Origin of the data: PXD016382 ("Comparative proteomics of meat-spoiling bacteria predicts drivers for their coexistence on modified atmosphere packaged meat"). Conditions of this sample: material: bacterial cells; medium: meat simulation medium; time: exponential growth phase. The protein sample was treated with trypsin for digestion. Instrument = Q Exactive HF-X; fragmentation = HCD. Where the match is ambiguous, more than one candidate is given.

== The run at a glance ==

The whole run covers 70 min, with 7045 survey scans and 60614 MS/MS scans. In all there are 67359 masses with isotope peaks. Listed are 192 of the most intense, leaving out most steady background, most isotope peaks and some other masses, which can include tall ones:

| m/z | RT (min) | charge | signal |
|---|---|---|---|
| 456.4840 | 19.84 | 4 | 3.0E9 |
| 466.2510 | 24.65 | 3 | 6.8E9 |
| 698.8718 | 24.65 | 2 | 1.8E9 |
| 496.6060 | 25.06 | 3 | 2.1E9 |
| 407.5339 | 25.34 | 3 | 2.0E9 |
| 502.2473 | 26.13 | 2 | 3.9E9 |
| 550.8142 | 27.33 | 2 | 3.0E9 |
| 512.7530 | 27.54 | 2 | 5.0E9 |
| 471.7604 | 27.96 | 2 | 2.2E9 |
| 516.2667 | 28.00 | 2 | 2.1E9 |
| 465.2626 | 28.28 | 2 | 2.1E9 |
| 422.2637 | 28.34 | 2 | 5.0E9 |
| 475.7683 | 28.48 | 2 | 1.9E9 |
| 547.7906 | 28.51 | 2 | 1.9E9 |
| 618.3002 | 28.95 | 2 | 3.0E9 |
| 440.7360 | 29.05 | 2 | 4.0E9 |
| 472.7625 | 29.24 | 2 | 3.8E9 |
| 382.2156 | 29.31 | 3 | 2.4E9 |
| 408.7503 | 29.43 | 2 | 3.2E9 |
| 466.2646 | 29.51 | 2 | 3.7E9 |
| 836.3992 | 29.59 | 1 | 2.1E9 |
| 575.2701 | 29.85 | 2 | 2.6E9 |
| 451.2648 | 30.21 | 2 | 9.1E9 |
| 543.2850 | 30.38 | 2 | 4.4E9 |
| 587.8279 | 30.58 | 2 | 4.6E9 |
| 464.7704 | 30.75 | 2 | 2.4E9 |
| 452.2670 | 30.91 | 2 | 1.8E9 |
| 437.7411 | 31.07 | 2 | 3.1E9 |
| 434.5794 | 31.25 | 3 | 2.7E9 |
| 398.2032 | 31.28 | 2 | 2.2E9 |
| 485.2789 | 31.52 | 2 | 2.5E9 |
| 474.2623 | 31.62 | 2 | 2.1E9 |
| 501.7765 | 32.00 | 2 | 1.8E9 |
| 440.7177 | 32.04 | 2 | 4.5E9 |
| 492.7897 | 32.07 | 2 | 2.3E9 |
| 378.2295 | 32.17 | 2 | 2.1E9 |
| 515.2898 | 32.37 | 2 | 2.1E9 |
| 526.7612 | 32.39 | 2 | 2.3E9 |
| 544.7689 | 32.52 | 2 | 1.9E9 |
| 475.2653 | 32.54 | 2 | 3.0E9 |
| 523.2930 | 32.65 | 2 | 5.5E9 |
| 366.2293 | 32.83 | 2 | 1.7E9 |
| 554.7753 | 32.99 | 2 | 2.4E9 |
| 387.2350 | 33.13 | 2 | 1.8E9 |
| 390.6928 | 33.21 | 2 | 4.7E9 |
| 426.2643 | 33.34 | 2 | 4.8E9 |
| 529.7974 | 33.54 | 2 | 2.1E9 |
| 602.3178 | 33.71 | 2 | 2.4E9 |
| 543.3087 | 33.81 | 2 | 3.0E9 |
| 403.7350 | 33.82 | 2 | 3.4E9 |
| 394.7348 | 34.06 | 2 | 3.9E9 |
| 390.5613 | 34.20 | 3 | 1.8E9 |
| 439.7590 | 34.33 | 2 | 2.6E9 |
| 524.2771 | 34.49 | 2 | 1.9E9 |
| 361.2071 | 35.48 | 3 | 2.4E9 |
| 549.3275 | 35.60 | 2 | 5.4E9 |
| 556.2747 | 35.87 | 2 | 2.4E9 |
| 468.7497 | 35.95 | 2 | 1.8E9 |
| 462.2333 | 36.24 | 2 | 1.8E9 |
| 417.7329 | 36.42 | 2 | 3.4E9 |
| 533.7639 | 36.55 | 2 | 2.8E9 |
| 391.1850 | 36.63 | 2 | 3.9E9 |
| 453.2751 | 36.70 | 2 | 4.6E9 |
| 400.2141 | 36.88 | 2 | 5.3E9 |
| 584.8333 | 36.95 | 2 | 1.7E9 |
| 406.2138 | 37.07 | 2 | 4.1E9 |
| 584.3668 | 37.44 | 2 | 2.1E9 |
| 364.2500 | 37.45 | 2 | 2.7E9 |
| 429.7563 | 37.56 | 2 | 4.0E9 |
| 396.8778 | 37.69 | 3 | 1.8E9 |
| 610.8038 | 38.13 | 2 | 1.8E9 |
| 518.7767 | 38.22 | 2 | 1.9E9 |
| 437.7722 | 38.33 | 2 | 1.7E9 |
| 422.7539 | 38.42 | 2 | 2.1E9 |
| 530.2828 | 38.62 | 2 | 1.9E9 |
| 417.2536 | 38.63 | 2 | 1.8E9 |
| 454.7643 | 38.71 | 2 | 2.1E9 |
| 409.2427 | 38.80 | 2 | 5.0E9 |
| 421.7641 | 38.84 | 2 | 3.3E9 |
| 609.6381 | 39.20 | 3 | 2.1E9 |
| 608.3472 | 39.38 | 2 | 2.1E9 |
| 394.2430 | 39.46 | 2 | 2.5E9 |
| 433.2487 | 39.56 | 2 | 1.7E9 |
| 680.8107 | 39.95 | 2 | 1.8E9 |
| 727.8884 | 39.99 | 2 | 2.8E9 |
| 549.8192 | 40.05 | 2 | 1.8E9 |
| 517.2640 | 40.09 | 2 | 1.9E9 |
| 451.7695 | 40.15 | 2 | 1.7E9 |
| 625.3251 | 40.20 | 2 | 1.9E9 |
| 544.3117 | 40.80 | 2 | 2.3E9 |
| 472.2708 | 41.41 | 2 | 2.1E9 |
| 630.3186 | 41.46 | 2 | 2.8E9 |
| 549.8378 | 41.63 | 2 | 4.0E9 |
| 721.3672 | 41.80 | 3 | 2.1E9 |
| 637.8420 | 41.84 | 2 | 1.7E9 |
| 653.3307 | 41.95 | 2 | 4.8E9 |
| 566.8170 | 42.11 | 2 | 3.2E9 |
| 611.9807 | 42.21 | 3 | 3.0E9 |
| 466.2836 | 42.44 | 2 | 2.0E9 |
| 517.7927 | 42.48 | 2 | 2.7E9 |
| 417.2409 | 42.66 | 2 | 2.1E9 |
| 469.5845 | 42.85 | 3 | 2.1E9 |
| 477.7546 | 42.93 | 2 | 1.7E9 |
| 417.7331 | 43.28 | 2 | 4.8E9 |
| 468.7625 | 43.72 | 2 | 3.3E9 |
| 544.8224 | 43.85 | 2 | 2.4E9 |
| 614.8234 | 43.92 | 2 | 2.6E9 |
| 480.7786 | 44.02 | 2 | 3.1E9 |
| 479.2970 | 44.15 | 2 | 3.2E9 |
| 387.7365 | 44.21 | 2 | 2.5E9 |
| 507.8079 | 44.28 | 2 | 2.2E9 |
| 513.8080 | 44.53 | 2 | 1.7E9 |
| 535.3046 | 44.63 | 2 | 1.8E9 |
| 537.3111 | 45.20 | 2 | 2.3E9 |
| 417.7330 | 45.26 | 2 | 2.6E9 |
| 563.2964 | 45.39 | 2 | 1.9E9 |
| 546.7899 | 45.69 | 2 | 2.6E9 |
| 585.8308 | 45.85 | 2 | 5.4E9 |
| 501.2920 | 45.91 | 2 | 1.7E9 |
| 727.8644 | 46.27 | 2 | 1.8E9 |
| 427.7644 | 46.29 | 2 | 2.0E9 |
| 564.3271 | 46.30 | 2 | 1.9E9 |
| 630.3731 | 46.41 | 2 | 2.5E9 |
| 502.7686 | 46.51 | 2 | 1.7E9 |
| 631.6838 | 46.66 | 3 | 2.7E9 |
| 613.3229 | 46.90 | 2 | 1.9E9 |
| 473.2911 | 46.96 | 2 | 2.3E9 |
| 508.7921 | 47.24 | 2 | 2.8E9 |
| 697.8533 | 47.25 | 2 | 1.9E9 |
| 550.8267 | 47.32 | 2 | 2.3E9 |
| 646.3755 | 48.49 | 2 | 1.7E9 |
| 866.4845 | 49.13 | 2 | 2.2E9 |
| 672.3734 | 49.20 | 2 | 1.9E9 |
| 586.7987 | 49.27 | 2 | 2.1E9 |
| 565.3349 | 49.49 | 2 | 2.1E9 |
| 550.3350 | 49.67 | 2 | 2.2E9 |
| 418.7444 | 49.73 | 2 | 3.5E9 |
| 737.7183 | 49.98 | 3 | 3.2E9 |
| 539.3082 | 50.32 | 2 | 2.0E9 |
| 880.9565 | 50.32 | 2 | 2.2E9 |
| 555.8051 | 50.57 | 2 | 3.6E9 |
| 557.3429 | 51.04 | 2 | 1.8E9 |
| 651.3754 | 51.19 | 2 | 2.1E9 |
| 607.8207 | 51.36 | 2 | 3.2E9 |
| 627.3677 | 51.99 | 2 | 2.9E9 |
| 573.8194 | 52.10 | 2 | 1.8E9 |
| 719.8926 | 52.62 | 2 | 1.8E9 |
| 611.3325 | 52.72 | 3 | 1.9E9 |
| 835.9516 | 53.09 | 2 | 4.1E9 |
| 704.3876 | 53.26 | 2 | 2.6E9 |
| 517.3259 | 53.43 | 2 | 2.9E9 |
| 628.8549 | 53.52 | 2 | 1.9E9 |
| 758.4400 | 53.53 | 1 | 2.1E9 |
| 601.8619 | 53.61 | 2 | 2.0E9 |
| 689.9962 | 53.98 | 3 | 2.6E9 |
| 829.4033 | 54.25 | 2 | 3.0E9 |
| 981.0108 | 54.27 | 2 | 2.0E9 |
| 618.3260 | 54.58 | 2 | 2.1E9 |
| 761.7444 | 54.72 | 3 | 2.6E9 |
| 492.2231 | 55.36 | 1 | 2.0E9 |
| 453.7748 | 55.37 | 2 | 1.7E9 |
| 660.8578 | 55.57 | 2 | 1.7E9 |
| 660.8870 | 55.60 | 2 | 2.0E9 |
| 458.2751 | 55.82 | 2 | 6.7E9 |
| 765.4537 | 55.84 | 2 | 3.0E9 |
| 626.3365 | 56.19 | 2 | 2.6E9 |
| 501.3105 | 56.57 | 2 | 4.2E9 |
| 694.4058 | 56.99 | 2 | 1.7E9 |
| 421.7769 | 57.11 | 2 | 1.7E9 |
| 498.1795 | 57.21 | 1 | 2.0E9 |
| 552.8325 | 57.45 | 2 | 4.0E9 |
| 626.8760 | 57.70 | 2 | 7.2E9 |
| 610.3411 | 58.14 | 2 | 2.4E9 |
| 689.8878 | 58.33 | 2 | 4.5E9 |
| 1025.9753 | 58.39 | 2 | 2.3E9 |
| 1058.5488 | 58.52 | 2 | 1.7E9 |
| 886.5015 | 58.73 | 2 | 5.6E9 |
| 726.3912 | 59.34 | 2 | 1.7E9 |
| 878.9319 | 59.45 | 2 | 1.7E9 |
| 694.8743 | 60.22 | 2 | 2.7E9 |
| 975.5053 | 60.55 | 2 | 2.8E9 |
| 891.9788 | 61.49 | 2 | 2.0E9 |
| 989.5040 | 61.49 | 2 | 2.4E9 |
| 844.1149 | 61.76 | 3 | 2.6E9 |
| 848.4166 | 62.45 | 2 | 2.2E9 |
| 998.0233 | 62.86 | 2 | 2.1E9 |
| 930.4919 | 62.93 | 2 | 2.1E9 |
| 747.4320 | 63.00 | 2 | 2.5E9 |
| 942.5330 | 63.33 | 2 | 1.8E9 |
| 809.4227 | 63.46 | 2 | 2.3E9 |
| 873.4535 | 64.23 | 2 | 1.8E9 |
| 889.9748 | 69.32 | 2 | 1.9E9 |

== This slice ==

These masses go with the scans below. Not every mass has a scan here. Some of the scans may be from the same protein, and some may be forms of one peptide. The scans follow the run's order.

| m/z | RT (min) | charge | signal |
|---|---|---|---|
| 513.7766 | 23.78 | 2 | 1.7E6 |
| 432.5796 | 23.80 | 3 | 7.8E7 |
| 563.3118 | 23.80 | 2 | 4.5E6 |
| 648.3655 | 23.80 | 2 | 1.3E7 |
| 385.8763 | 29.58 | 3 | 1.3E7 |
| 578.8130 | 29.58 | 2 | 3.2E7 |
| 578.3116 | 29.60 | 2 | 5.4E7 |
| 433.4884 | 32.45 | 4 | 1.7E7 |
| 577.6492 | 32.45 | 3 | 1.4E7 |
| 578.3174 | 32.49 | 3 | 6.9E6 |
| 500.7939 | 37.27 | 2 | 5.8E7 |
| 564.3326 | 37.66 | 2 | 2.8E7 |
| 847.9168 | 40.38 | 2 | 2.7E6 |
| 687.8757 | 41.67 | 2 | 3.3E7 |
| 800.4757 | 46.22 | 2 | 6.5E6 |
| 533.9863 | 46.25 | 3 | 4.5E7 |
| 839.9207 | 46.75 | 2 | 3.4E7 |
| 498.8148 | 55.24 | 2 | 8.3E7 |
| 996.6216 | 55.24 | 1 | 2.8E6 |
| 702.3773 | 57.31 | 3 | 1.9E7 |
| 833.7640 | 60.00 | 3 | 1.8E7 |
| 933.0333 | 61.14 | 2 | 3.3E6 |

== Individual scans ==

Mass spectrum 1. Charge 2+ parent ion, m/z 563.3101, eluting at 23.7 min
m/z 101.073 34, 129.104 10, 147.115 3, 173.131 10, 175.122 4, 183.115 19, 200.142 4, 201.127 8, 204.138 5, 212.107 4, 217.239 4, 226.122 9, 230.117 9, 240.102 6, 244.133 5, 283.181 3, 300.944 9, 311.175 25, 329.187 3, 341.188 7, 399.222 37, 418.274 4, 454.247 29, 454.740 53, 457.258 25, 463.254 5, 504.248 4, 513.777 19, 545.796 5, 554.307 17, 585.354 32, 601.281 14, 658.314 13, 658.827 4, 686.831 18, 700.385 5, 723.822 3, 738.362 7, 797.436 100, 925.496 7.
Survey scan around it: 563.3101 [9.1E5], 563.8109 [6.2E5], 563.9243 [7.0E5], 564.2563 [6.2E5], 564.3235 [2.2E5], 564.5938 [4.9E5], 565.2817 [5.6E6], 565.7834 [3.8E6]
Marked peaks:
175.12  y1 +R
457.26  y4 +PQG
585.35  y5 +K
700.39  y6 +D
797.44  y7 +P
399.22  y7++
925.50  y8 +Q
463.25  y8++
513.78  y9++ +T
201.13  b2 +VT
329.19  b3 +Q
454.25  y8-H2O++
454.74  y8-NH3++
183.12  b2-H2O
311.18  b3-H2O
173.13  a2
554.31  precursor-H2O++
212.11  int TQ-H2O
226.12  int QP
230.12  int TQ
244.13  int DK
341.19  int PDK
101.07  imm(Q)
Candidate: VTQPDKPQGR
Certainty: 99%
Next best: none close

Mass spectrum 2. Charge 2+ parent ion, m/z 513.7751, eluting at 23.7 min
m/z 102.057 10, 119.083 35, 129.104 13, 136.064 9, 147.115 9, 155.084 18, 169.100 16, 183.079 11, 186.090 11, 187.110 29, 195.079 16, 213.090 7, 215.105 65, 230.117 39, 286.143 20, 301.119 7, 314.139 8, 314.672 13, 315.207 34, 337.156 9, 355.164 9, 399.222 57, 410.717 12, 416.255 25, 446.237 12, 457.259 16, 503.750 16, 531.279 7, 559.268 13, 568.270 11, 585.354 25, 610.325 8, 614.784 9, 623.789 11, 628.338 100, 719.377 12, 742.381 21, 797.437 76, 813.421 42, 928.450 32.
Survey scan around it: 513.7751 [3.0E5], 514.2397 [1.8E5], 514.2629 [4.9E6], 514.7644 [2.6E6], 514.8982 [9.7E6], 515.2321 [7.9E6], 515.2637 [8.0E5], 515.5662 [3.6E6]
Relative to scan 1, this peptide measures about 99.07 Da lighter. The two peak together, so the shorter may have broken off the longer in the ion source. Shared peaks include scan 1's y4, y5, y7 and y7++. Shifted by that mass: that scan's b3 to 230.12 (b2 here).
Marked peaks:
457.26  y4
585.35  y5 +K
797.44  y7 +PD
399.22  y7++
230.12  b2 +TQ
213.09  b2-NH3
Candidate: TQPDKPQGR
Certainty: 70%
Next best: none close

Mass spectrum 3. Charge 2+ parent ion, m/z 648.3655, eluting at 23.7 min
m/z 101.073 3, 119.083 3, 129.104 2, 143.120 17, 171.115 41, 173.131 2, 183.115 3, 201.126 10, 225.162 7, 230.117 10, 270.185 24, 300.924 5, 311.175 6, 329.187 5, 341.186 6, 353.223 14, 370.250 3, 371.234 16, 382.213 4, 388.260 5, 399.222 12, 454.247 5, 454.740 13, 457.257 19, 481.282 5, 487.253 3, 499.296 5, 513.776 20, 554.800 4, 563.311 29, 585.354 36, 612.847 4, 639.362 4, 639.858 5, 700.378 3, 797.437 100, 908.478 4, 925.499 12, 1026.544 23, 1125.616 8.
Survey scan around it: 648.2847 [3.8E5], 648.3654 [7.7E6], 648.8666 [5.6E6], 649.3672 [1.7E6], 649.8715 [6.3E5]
Against scan 1, this peptide measures about 170.11 Da heavier. The two peak together, so the shorter may have broken off the longer in the ion source. Recurring here: scan 1's y4, y5, y6, y7, y7++, y8 and y9++. Moved by the same mass: scan 1's b2 to 371.23 (b4 here), b3 to 499.30 (b5 here).
Marked peaks:
457.26  y4
585.35  y5 +K
700.38  y6 +D
797.44  y7 +P
399.22  y7++
925.50  y8 +Q
1026.54  y9 +T
513.78  y9++
1125.62  y10 +V
563.31  y10++
612.85  y11++ +V
171.12  b2 +AV
270.19  b3 +V
371.23  b4 +T
499.30  b5 +Q
908.48  y8-NH3
454.25  y8-H2O++
454.74  y8-NH3++
554.80  y10-NH3++
353.22  b4-H2O
481.28  b5-H2O
143.12  a2
639.36  precursor-H2O++
639.86  precursor-NH3++
173.13  int VT-CO
183.12  int VT-H2O
201.13  int VT
230.12  int TQ
311.18  int VTQ-H2O
329.19  int VTQ
341.19  int PDK
101.07  imm(Q)
Candidate: AVVTQPDKPQGR
Certainty: 99%
Next best: none close

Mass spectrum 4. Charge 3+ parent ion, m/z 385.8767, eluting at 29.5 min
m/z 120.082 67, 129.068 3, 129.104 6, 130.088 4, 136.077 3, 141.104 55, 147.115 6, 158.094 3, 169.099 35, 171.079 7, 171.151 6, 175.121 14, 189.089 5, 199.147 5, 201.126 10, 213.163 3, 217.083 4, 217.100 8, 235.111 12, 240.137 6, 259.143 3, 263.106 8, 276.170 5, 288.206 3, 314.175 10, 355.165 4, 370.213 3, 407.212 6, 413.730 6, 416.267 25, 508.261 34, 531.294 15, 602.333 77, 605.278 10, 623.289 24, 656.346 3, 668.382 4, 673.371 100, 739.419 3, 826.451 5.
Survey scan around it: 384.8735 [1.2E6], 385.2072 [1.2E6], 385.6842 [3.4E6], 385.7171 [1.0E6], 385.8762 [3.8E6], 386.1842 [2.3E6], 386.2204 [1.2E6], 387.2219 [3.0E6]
Marked peaks:
147.12  y1 +K
668.38  y6
739.42  y7 +A
370.21  y7++
826.45  y8 +S
413.73  y8++
217.08  b2 +TD
129.10  y1-H2O
130.09  y1-NH3
189.09  a2
Candidate: TDLSAGHVVEK
Certainty: 90%
Next best: none close

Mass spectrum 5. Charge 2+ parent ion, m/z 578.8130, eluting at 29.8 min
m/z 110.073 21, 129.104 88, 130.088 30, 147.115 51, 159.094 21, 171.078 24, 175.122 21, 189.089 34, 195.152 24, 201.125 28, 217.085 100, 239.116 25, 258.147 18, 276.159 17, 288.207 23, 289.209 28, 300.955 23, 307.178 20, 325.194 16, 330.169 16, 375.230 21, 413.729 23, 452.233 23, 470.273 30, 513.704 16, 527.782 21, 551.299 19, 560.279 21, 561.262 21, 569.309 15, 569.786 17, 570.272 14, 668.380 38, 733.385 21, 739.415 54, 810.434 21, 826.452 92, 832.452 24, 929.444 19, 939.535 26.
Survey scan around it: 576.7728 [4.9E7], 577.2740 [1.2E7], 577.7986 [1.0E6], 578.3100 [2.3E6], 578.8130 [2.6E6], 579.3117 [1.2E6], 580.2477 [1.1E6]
Marked peaks:
147.12  y1 +K
276.16  y2 +E
375.23  y3 +V
668.38  y6 +GHV
739.42  y7 +A
826.45  y8 +S
413.73  y8++
939.54  y9 +L
470.27  y9++
527.78  y10++ +D
217.09  b2 +TD
330.17  b3 +L
129.10  y1-H2O
130.09  y1-NH3
258.15  y2-H2O
189.09  a2
569.31  precursor-H2O++
201.13  int LS
110.07  imm(H)
Candidate: TDLSAGHVVEK picked at isotope +1
Certainty: 99%
Next best: none close

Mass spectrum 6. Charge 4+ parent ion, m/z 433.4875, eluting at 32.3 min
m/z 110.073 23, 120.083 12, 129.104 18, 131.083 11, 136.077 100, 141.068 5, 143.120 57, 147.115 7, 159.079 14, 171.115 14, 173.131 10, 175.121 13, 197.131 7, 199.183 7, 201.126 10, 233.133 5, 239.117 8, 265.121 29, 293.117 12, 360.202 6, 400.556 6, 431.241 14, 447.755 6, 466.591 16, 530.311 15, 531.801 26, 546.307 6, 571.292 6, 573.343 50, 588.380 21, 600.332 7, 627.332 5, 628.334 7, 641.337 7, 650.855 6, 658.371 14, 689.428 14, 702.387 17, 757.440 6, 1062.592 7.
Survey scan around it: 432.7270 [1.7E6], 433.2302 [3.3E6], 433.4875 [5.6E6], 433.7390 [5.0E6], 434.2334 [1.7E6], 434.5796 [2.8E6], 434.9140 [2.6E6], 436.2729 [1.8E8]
Marked peaks:
175.12  y1 +R
360.20  y3 +GQ
431.24  y4 +A
530.31  y5 +V
658.37  y6 +Q
757.44  y7 +V
447.76  y8++ +H
1062.59  y10 +PA
531.80  y10++
600.33  y11++ +H
400.56  y11+++
466.59  y13+++ +PT
171.12  b2 +GL
650.86  b12++
143.12  a2
239.12  int TH
110.07  imm(H)
136.08  imm(Y)
Candidate: GLYPTHPAHVQVAGQR
Certainty: 99%
Next best: none close

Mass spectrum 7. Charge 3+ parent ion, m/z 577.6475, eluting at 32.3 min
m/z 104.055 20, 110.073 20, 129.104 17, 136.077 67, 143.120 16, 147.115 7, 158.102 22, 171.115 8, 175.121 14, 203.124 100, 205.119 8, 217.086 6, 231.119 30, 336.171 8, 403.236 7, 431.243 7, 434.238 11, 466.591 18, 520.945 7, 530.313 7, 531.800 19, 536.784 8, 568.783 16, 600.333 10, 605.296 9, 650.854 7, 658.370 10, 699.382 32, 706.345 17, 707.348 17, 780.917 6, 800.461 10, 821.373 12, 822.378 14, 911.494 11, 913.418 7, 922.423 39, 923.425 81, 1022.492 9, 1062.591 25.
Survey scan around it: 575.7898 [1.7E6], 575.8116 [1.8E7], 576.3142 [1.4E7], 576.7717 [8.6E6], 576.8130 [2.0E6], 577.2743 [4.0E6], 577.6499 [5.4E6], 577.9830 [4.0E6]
The same neutral mass as scan 6, in a different charge state and at about the same time. Recurring here: scan 6's y1, y4, y5, y6, y10, y10++, y11++ and y13+++.
Marked peaks:
175.12  y1 +R
431.24  y4 +AGQ
530.31  y5 +V
658.37  y6 +Q
1062.59  y10
531.80  y10++
600.33  y11++ +H
699.38  y13++ +PT
466.59  y13+++
780.92  y14++ +Y
520.95  y14+++
171.12  b2 +GL
650.85  b12++
143.12  a2
336.17  int PTH
110.07  imm(H)
136.08  imm(Y)
Candidate: GLYPTHPAHVQVAGQR
Certainty: 99%
Next best: none close
Another precursor seems to contribute: MVTDTSDIDR [z=2] - b2 231.12, y3 403.24, y5 605.30, y6 706.35, y7 821.37, y8 922.42

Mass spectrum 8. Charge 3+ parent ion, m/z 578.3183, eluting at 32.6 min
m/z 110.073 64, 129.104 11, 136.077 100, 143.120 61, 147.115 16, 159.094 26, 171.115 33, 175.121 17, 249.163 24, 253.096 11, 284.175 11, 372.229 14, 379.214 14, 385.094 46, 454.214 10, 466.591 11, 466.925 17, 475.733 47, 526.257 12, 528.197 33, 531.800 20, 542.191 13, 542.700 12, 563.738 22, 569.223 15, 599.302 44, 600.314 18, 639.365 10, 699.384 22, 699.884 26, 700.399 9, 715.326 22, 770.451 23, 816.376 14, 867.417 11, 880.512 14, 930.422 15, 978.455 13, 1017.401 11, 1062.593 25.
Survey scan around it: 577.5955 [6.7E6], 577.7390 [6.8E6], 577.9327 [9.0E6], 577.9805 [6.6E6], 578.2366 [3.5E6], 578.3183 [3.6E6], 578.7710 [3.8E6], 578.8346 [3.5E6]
Marked peaks:
175.12  y1 +R
1062.59  y10
531.80  y10++
699.38  y13++ +PTH
466.59  y13+++
171.12  b2 +GL
143.12  a2
110.07  imm(H)
136.08  imm(Y)
466.93  y13+++ M+1
699.88  y13++ M+1
Candidate: GLYPTHPAHVQVAGQR picked at isotope +2
Certainty: 65%
Next best: none close

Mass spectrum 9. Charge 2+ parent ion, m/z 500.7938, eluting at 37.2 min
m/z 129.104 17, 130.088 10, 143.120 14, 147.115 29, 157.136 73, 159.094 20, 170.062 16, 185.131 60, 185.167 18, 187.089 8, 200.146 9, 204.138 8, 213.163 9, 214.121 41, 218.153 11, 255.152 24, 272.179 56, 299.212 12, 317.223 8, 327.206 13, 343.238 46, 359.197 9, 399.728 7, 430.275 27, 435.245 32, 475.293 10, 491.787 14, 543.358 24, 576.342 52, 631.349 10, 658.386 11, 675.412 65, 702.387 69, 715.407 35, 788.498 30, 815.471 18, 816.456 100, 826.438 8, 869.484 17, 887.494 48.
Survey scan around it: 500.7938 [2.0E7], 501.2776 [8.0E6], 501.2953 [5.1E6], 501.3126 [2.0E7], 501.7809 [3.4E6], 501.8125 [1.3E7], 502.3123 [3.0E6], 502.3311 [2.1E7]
Marked peaks:
147.12  y1 +K
343.24  y3 +PV
430.28  y4 +S
543.36  y5 +I
272.18  y5++
658.39  y6 +D
715.41  y7 +G
816.46  y8 +T
887.49  y9 +A
185.13  b2 +IA
129.10  y1-H2O
130.09  y1-NH3
399.73  y8-H2O++
869.48  y9-H2O
435.25  y9-H2O++
157.14  a2
491.79  precursor-H2O++
Candidate: IATGDISPVK
Certainty: 99%
Next best: none close

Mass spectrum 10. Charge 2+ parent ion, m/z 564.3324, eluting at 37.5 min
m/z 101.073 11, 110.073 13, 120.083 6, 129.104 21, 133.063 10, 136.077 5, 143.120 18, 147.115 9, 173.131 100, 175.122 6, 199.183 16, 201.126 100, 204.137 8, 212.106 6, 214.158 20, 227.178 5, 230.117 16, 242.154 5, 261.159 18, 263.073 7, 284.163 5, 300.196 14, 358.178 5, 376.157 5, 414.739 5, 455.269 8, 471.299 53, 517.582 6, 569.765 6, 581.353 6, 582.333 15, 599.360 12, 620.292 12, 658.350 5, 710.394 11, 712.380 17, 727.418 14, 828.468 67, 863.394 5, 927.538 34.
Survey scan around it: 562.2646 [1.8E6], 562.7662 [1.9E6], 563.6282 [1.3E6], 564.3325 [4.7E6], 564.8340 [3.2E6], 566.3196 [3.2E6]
Marked peaks: -
Candidate: none found

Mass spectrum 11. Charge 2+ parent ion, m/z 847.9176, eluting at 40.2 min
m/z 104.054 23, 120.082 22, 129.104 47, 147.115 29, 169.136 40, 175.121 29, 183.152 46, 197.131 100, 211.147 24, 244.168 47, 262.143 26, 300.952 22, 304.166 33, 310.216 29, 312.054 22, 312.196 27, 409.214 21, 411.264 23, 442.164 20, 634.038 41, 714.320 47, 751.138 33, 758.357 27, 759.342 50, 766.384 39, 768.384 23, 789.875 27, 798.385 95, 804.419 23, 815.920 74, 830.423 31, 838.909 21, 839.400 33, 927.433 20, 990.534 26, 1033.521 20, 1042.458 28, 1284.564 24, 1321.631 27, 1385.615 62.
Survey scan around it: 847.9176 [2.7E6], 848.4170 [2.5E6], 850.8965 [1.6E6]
Marked peaks:
147.12  y1 +K
262.14  y2 +D
409.21  y3 +F
714.32  y6 +GTM[Oxidation]
927.43  y8 +NV
1042.46  y9 +D
1284.56  y11 +NQ
1385.62  y12 +T
798.39  y14++ +PI
197.13  b2 +VP
310.22  b3 +I
411.26  b4 +T
129.10  y1-H2O
766.38  y14-CH4SO++
789.88  y14-NH3++
169.14  a2
815.92  precursor-CH4SO++
838.91  precursor-H2O++
839.40  precursor-NH3++
183.15  int PI-CO
211.15  int PI
312.20  int PIT
104.05  imm(M)
120.08  imm(F)
Candidate: VPITNQDNVGTM[Oxidation]FDK
Certainty: 99%
Next best: none close

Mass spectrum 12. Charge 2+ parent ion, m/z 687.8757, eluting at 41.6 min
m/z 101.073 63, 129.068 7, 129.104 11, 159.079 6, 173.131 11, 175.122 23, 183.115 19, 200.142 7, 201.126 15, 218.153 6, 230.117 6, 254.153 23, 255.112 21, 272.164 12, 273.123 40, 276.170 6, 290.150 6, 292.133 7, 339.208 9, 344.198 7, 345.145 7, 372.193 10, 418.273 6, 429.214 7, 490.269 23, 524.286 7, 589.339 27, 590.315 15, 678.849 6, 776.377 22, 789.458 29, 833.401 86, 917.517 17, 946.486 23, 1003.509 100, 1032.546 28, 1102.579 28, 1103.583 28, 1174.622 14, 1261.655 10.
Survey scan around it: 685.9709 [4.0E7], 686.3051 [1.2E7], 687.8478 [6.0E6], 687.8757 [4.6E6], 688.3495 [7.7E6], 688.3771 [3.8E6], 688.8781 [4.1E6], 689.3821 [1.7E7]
Marked peaks:
175.12  y1 +R
290.15  y2 +D
490.27  y4 +SI
589.34  y5 +V
789.46  y7 +TV
917.52  y8 +Q
1032.55  y9 +D
1103.58  y10 +A
1174.62  y11 +A
1261.66  y12 +S
201.13  b2 +IS
272.16  b3 +A
273.12  y2-NH3
183.12  b2-H2O
254.15  b3-H2O
173.13  a2
159.08  int SA
230.12  int QT
345.15  int DQT
101.07  imm(Q)
Candidate: ISAADQTVVSIDR
Certainty: 99%
Next best: none close

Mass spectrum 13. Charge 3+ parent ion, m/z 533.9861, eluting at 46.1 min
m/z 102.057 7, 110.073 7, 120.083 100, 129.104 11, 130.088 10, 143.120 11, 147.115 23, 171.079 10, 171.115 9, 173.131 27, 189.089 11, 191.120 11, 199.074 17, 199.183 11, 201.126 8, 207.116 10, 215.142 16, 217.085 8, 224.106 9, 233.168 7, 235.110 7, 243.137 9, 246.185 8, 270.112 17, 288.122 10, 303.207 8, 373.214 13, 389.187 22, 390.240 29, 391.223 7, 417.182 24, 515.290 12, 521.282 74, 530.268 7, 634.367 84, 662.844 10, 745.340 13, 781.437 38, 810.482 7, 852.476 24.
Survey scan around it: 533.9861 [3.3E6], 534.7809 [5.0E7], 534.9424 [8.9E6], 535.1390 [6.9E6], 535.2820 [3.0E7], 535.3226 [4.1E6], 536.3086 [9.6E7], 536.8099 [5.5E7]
Marked peaks:
147.12  y1 +K
373.21  y3 +PE
810.48  y7
171.12  b2 +VA
129.10  y1-H2O
130.09  y1-NH3
143.12  a2
110.07  imm(H)
Candidate: VAALAHNLPVLQPEK
Certainty: 90%
Next best: none close

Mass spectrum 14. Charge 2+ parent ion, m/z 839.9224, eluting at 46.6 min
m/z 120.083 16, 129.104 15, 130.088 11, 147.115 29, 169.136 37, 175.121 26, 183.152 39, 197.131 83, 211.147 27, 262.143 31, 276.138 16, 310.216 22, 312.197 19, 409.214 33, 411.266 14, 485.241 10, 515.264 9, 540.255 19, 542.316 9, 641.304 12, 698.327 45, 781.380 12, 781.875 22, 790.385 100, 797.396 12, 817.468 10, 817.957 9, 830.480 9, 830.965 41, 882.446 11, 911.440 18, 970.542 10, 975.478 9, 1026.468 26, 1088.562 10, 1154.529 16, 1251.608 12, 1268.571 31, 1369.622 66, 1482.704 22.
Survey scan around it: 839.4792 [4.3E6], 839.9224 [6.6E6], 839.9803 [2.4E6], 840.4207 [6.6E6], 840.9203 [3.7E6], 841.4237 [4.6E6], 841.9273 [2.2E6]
Compared with scan 11, this peptide measures about 15.99 Da lighter. Shared peaks include scan 11's b2, b3, b4, y1, y2 and y3. Moved by the same mass: that scan's y6 to 698.33, y8 to 911.44, y9 to 1026.47, y11 to 1268.57, y12 to 1369.62.
Marked peaks:
147.12  y1 +K
262.14  y2 +D
409.21  y3 +F
540.26  y4 +M
641.30  y5 +T
698.33  y6 +G
797.40  y7 +V
911.44  y8 +N
1026.47  y9 +D
1154.53  y10 +Q
1268.57  y11 +N
1369.62  y12 +T
1482.70  y13 +I
790.39  y14++ +P
197.13  b2 +VP
310.22  b3 +I
411.27  b4 +T
882.45  b8
129.10  y1-H2O
130.09  y1-NH3
781.38  y14-H2O++
781.88  y14-NH3++
169.14  a2
183.15  int PI-CO
211.15  int PI
312.20  int PIT
120.08  imm(F)
Candidate: VPITNQDNVGTMFDK
Certainty: 99%
Next best: none close

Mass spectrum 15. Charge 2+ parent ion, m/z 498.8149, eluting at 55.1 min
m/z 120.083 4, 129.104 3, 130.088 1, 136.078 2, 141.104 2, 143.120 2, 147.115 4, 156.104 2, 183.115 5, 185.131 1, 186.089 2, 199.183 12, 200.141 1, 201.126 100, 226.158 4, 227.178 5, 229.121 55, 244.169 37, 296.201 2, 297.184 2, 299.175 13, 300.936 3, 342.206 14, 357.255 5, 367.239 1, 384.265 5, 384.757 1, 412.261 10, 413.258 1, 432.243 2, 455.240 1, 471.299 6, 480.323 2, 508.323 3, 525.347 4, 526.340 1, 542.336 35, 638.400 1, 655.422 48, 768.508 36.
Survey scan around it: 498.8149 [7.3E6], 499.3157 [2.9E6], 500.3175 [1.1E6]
Marked peaks:
147.12  y1 +K
244.17  y2 +P
357.26  y3 +L
471.30  y4 +N
542.34  y5 +A
655.42  y6 +L
768.51  y7 +L
384.76  y7++
229.12  b2 +DL
342.21  b3 +L
129.10  y1-H2O
130.09  y1-NH3
226.16  y2-H2O
638.40  y6-NH3
508.32  b5-H2O
201.13  a2
185.13  int LA
186.09  int AN
199.18  int LL-CO
227.18  int LL
299.18  int LAN
412.26  int LLAN
Candidate: DLLLANLPK
Certainty: 99%
Next best: none close

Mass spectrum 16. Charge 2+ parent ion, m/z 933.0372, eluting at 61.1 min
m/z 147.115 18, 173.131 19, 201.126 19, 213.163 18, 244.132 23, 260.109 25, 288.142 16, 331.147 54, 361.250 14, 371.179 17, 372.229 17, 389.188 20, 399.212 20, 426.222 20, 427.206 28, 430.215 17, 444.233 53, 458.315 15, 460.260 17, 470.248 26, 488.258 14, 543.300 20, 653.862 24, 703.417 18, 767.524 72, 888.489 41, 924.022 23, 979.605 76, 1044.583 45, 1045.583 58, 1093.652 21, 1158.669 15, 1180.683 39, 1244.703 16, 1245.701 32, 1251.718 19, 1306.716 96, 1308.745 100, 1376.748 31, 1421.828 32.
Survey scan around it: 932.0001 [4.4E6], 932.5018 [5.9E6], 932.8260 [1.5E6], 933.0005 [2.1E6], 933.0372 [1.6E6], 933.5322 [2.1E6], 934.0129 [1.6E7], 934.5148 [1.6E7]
Marked peaks:
458.32  y4
767.52  y7 +PIV
979.61  y9 +PD
1093.65  y10 +N
1180.68  y11 +S
1251.72  y12 +A
1308.75  y13 +G
1421.83  y14 +I
260.11  b2 +QM
331.15  b3 +A
444.23  b4 +L
426.22  b4-H2O
427.21  b4-NH3
924.02  precursor-H2O++
213.16  int IV
Candidate: QMALIGASNPDPIVAVLR
Certainty: 90%
Next best: none close
Another precursor seems to contribute: SIMGVMSLGVGQGADVTIK [z=2] - y1 147.12, b2 201.13, y3 361.25, b4 389.19, b5 488.26, y9 888.49, y11 1044.58, y13 1244.70

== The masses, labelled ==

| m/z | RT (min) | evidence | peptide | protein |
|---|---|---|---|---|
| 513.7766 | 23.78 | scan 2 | TQPDKPQGR (uncertain) | fmt, if the peptide is right |
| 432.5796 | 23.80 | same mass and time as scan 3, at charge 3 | AVVTQPDKPQGR | fmt |
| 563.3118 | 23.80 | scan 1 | VTQPDKPQGR | fmt |
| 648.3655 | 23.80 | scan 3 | AVVTQPDKPQGR | fmt |
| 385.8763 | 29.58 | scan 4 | TDLSAGHVVEK | fmt |
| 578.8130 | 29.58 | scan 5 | TDLSAGHVVEK picked at isotope +1 | fmt |
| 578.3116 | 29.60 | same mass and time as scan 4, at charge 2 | TDLSAGHVVEK | fmt |
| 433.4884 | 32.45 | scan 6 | GLYPTHPAHVQVAGQR | fmt |
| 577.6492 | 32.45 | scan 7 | GLYPTHPAHVQVAGQR | fmt |
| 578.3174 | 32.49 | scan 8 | GLYPTHPAHVQVAGQR picked at isotope +2 (uncertain) | fmt, if the peptide is right |
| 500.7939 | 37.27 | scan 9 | IATGDISPVK | fmt |
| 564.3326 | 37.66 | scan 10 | no label | - |
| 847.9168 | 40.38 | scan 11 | VPITNQDNVGTM[Oxidation]FDK | fmt |
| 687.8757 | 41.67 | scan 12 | ISAADQTVVSIDR | fmt |
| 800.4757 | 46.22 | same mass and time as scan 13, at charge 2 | VAALAHNLPVLQPEK | fmt |
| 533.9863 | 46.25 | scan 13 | VAALAHNLPVLQPEK | fmt |
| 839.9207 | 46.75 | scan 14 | VPITNQDNVGTMFDK | fmt |
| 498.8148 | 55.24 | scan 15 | DLLLANLPK | fmt |
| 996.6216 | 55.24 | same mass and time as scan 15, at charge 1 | DLLLANLPK | fmt |
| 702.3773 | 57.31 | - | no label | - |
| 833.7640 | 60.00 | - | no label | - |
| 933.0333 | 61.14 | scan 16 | QMALIGASNPDPIVAVLR | Catabolite control protein A (A0ABM9V128) |

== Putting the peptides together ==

- Scans 1, 3, 4, 5, 6, 7, 9, 11, 12, 13, 14 and 15: 9 peptides of Methionyl-tRNA formyltransferase (fmt, A0ABM9UYT0). These scans cover residues 31-42, 53-67, 156-170, 177-195, 230-245, 258-268 and 275-287 of its 322 residues. Scans 2 and 8 may belong here too.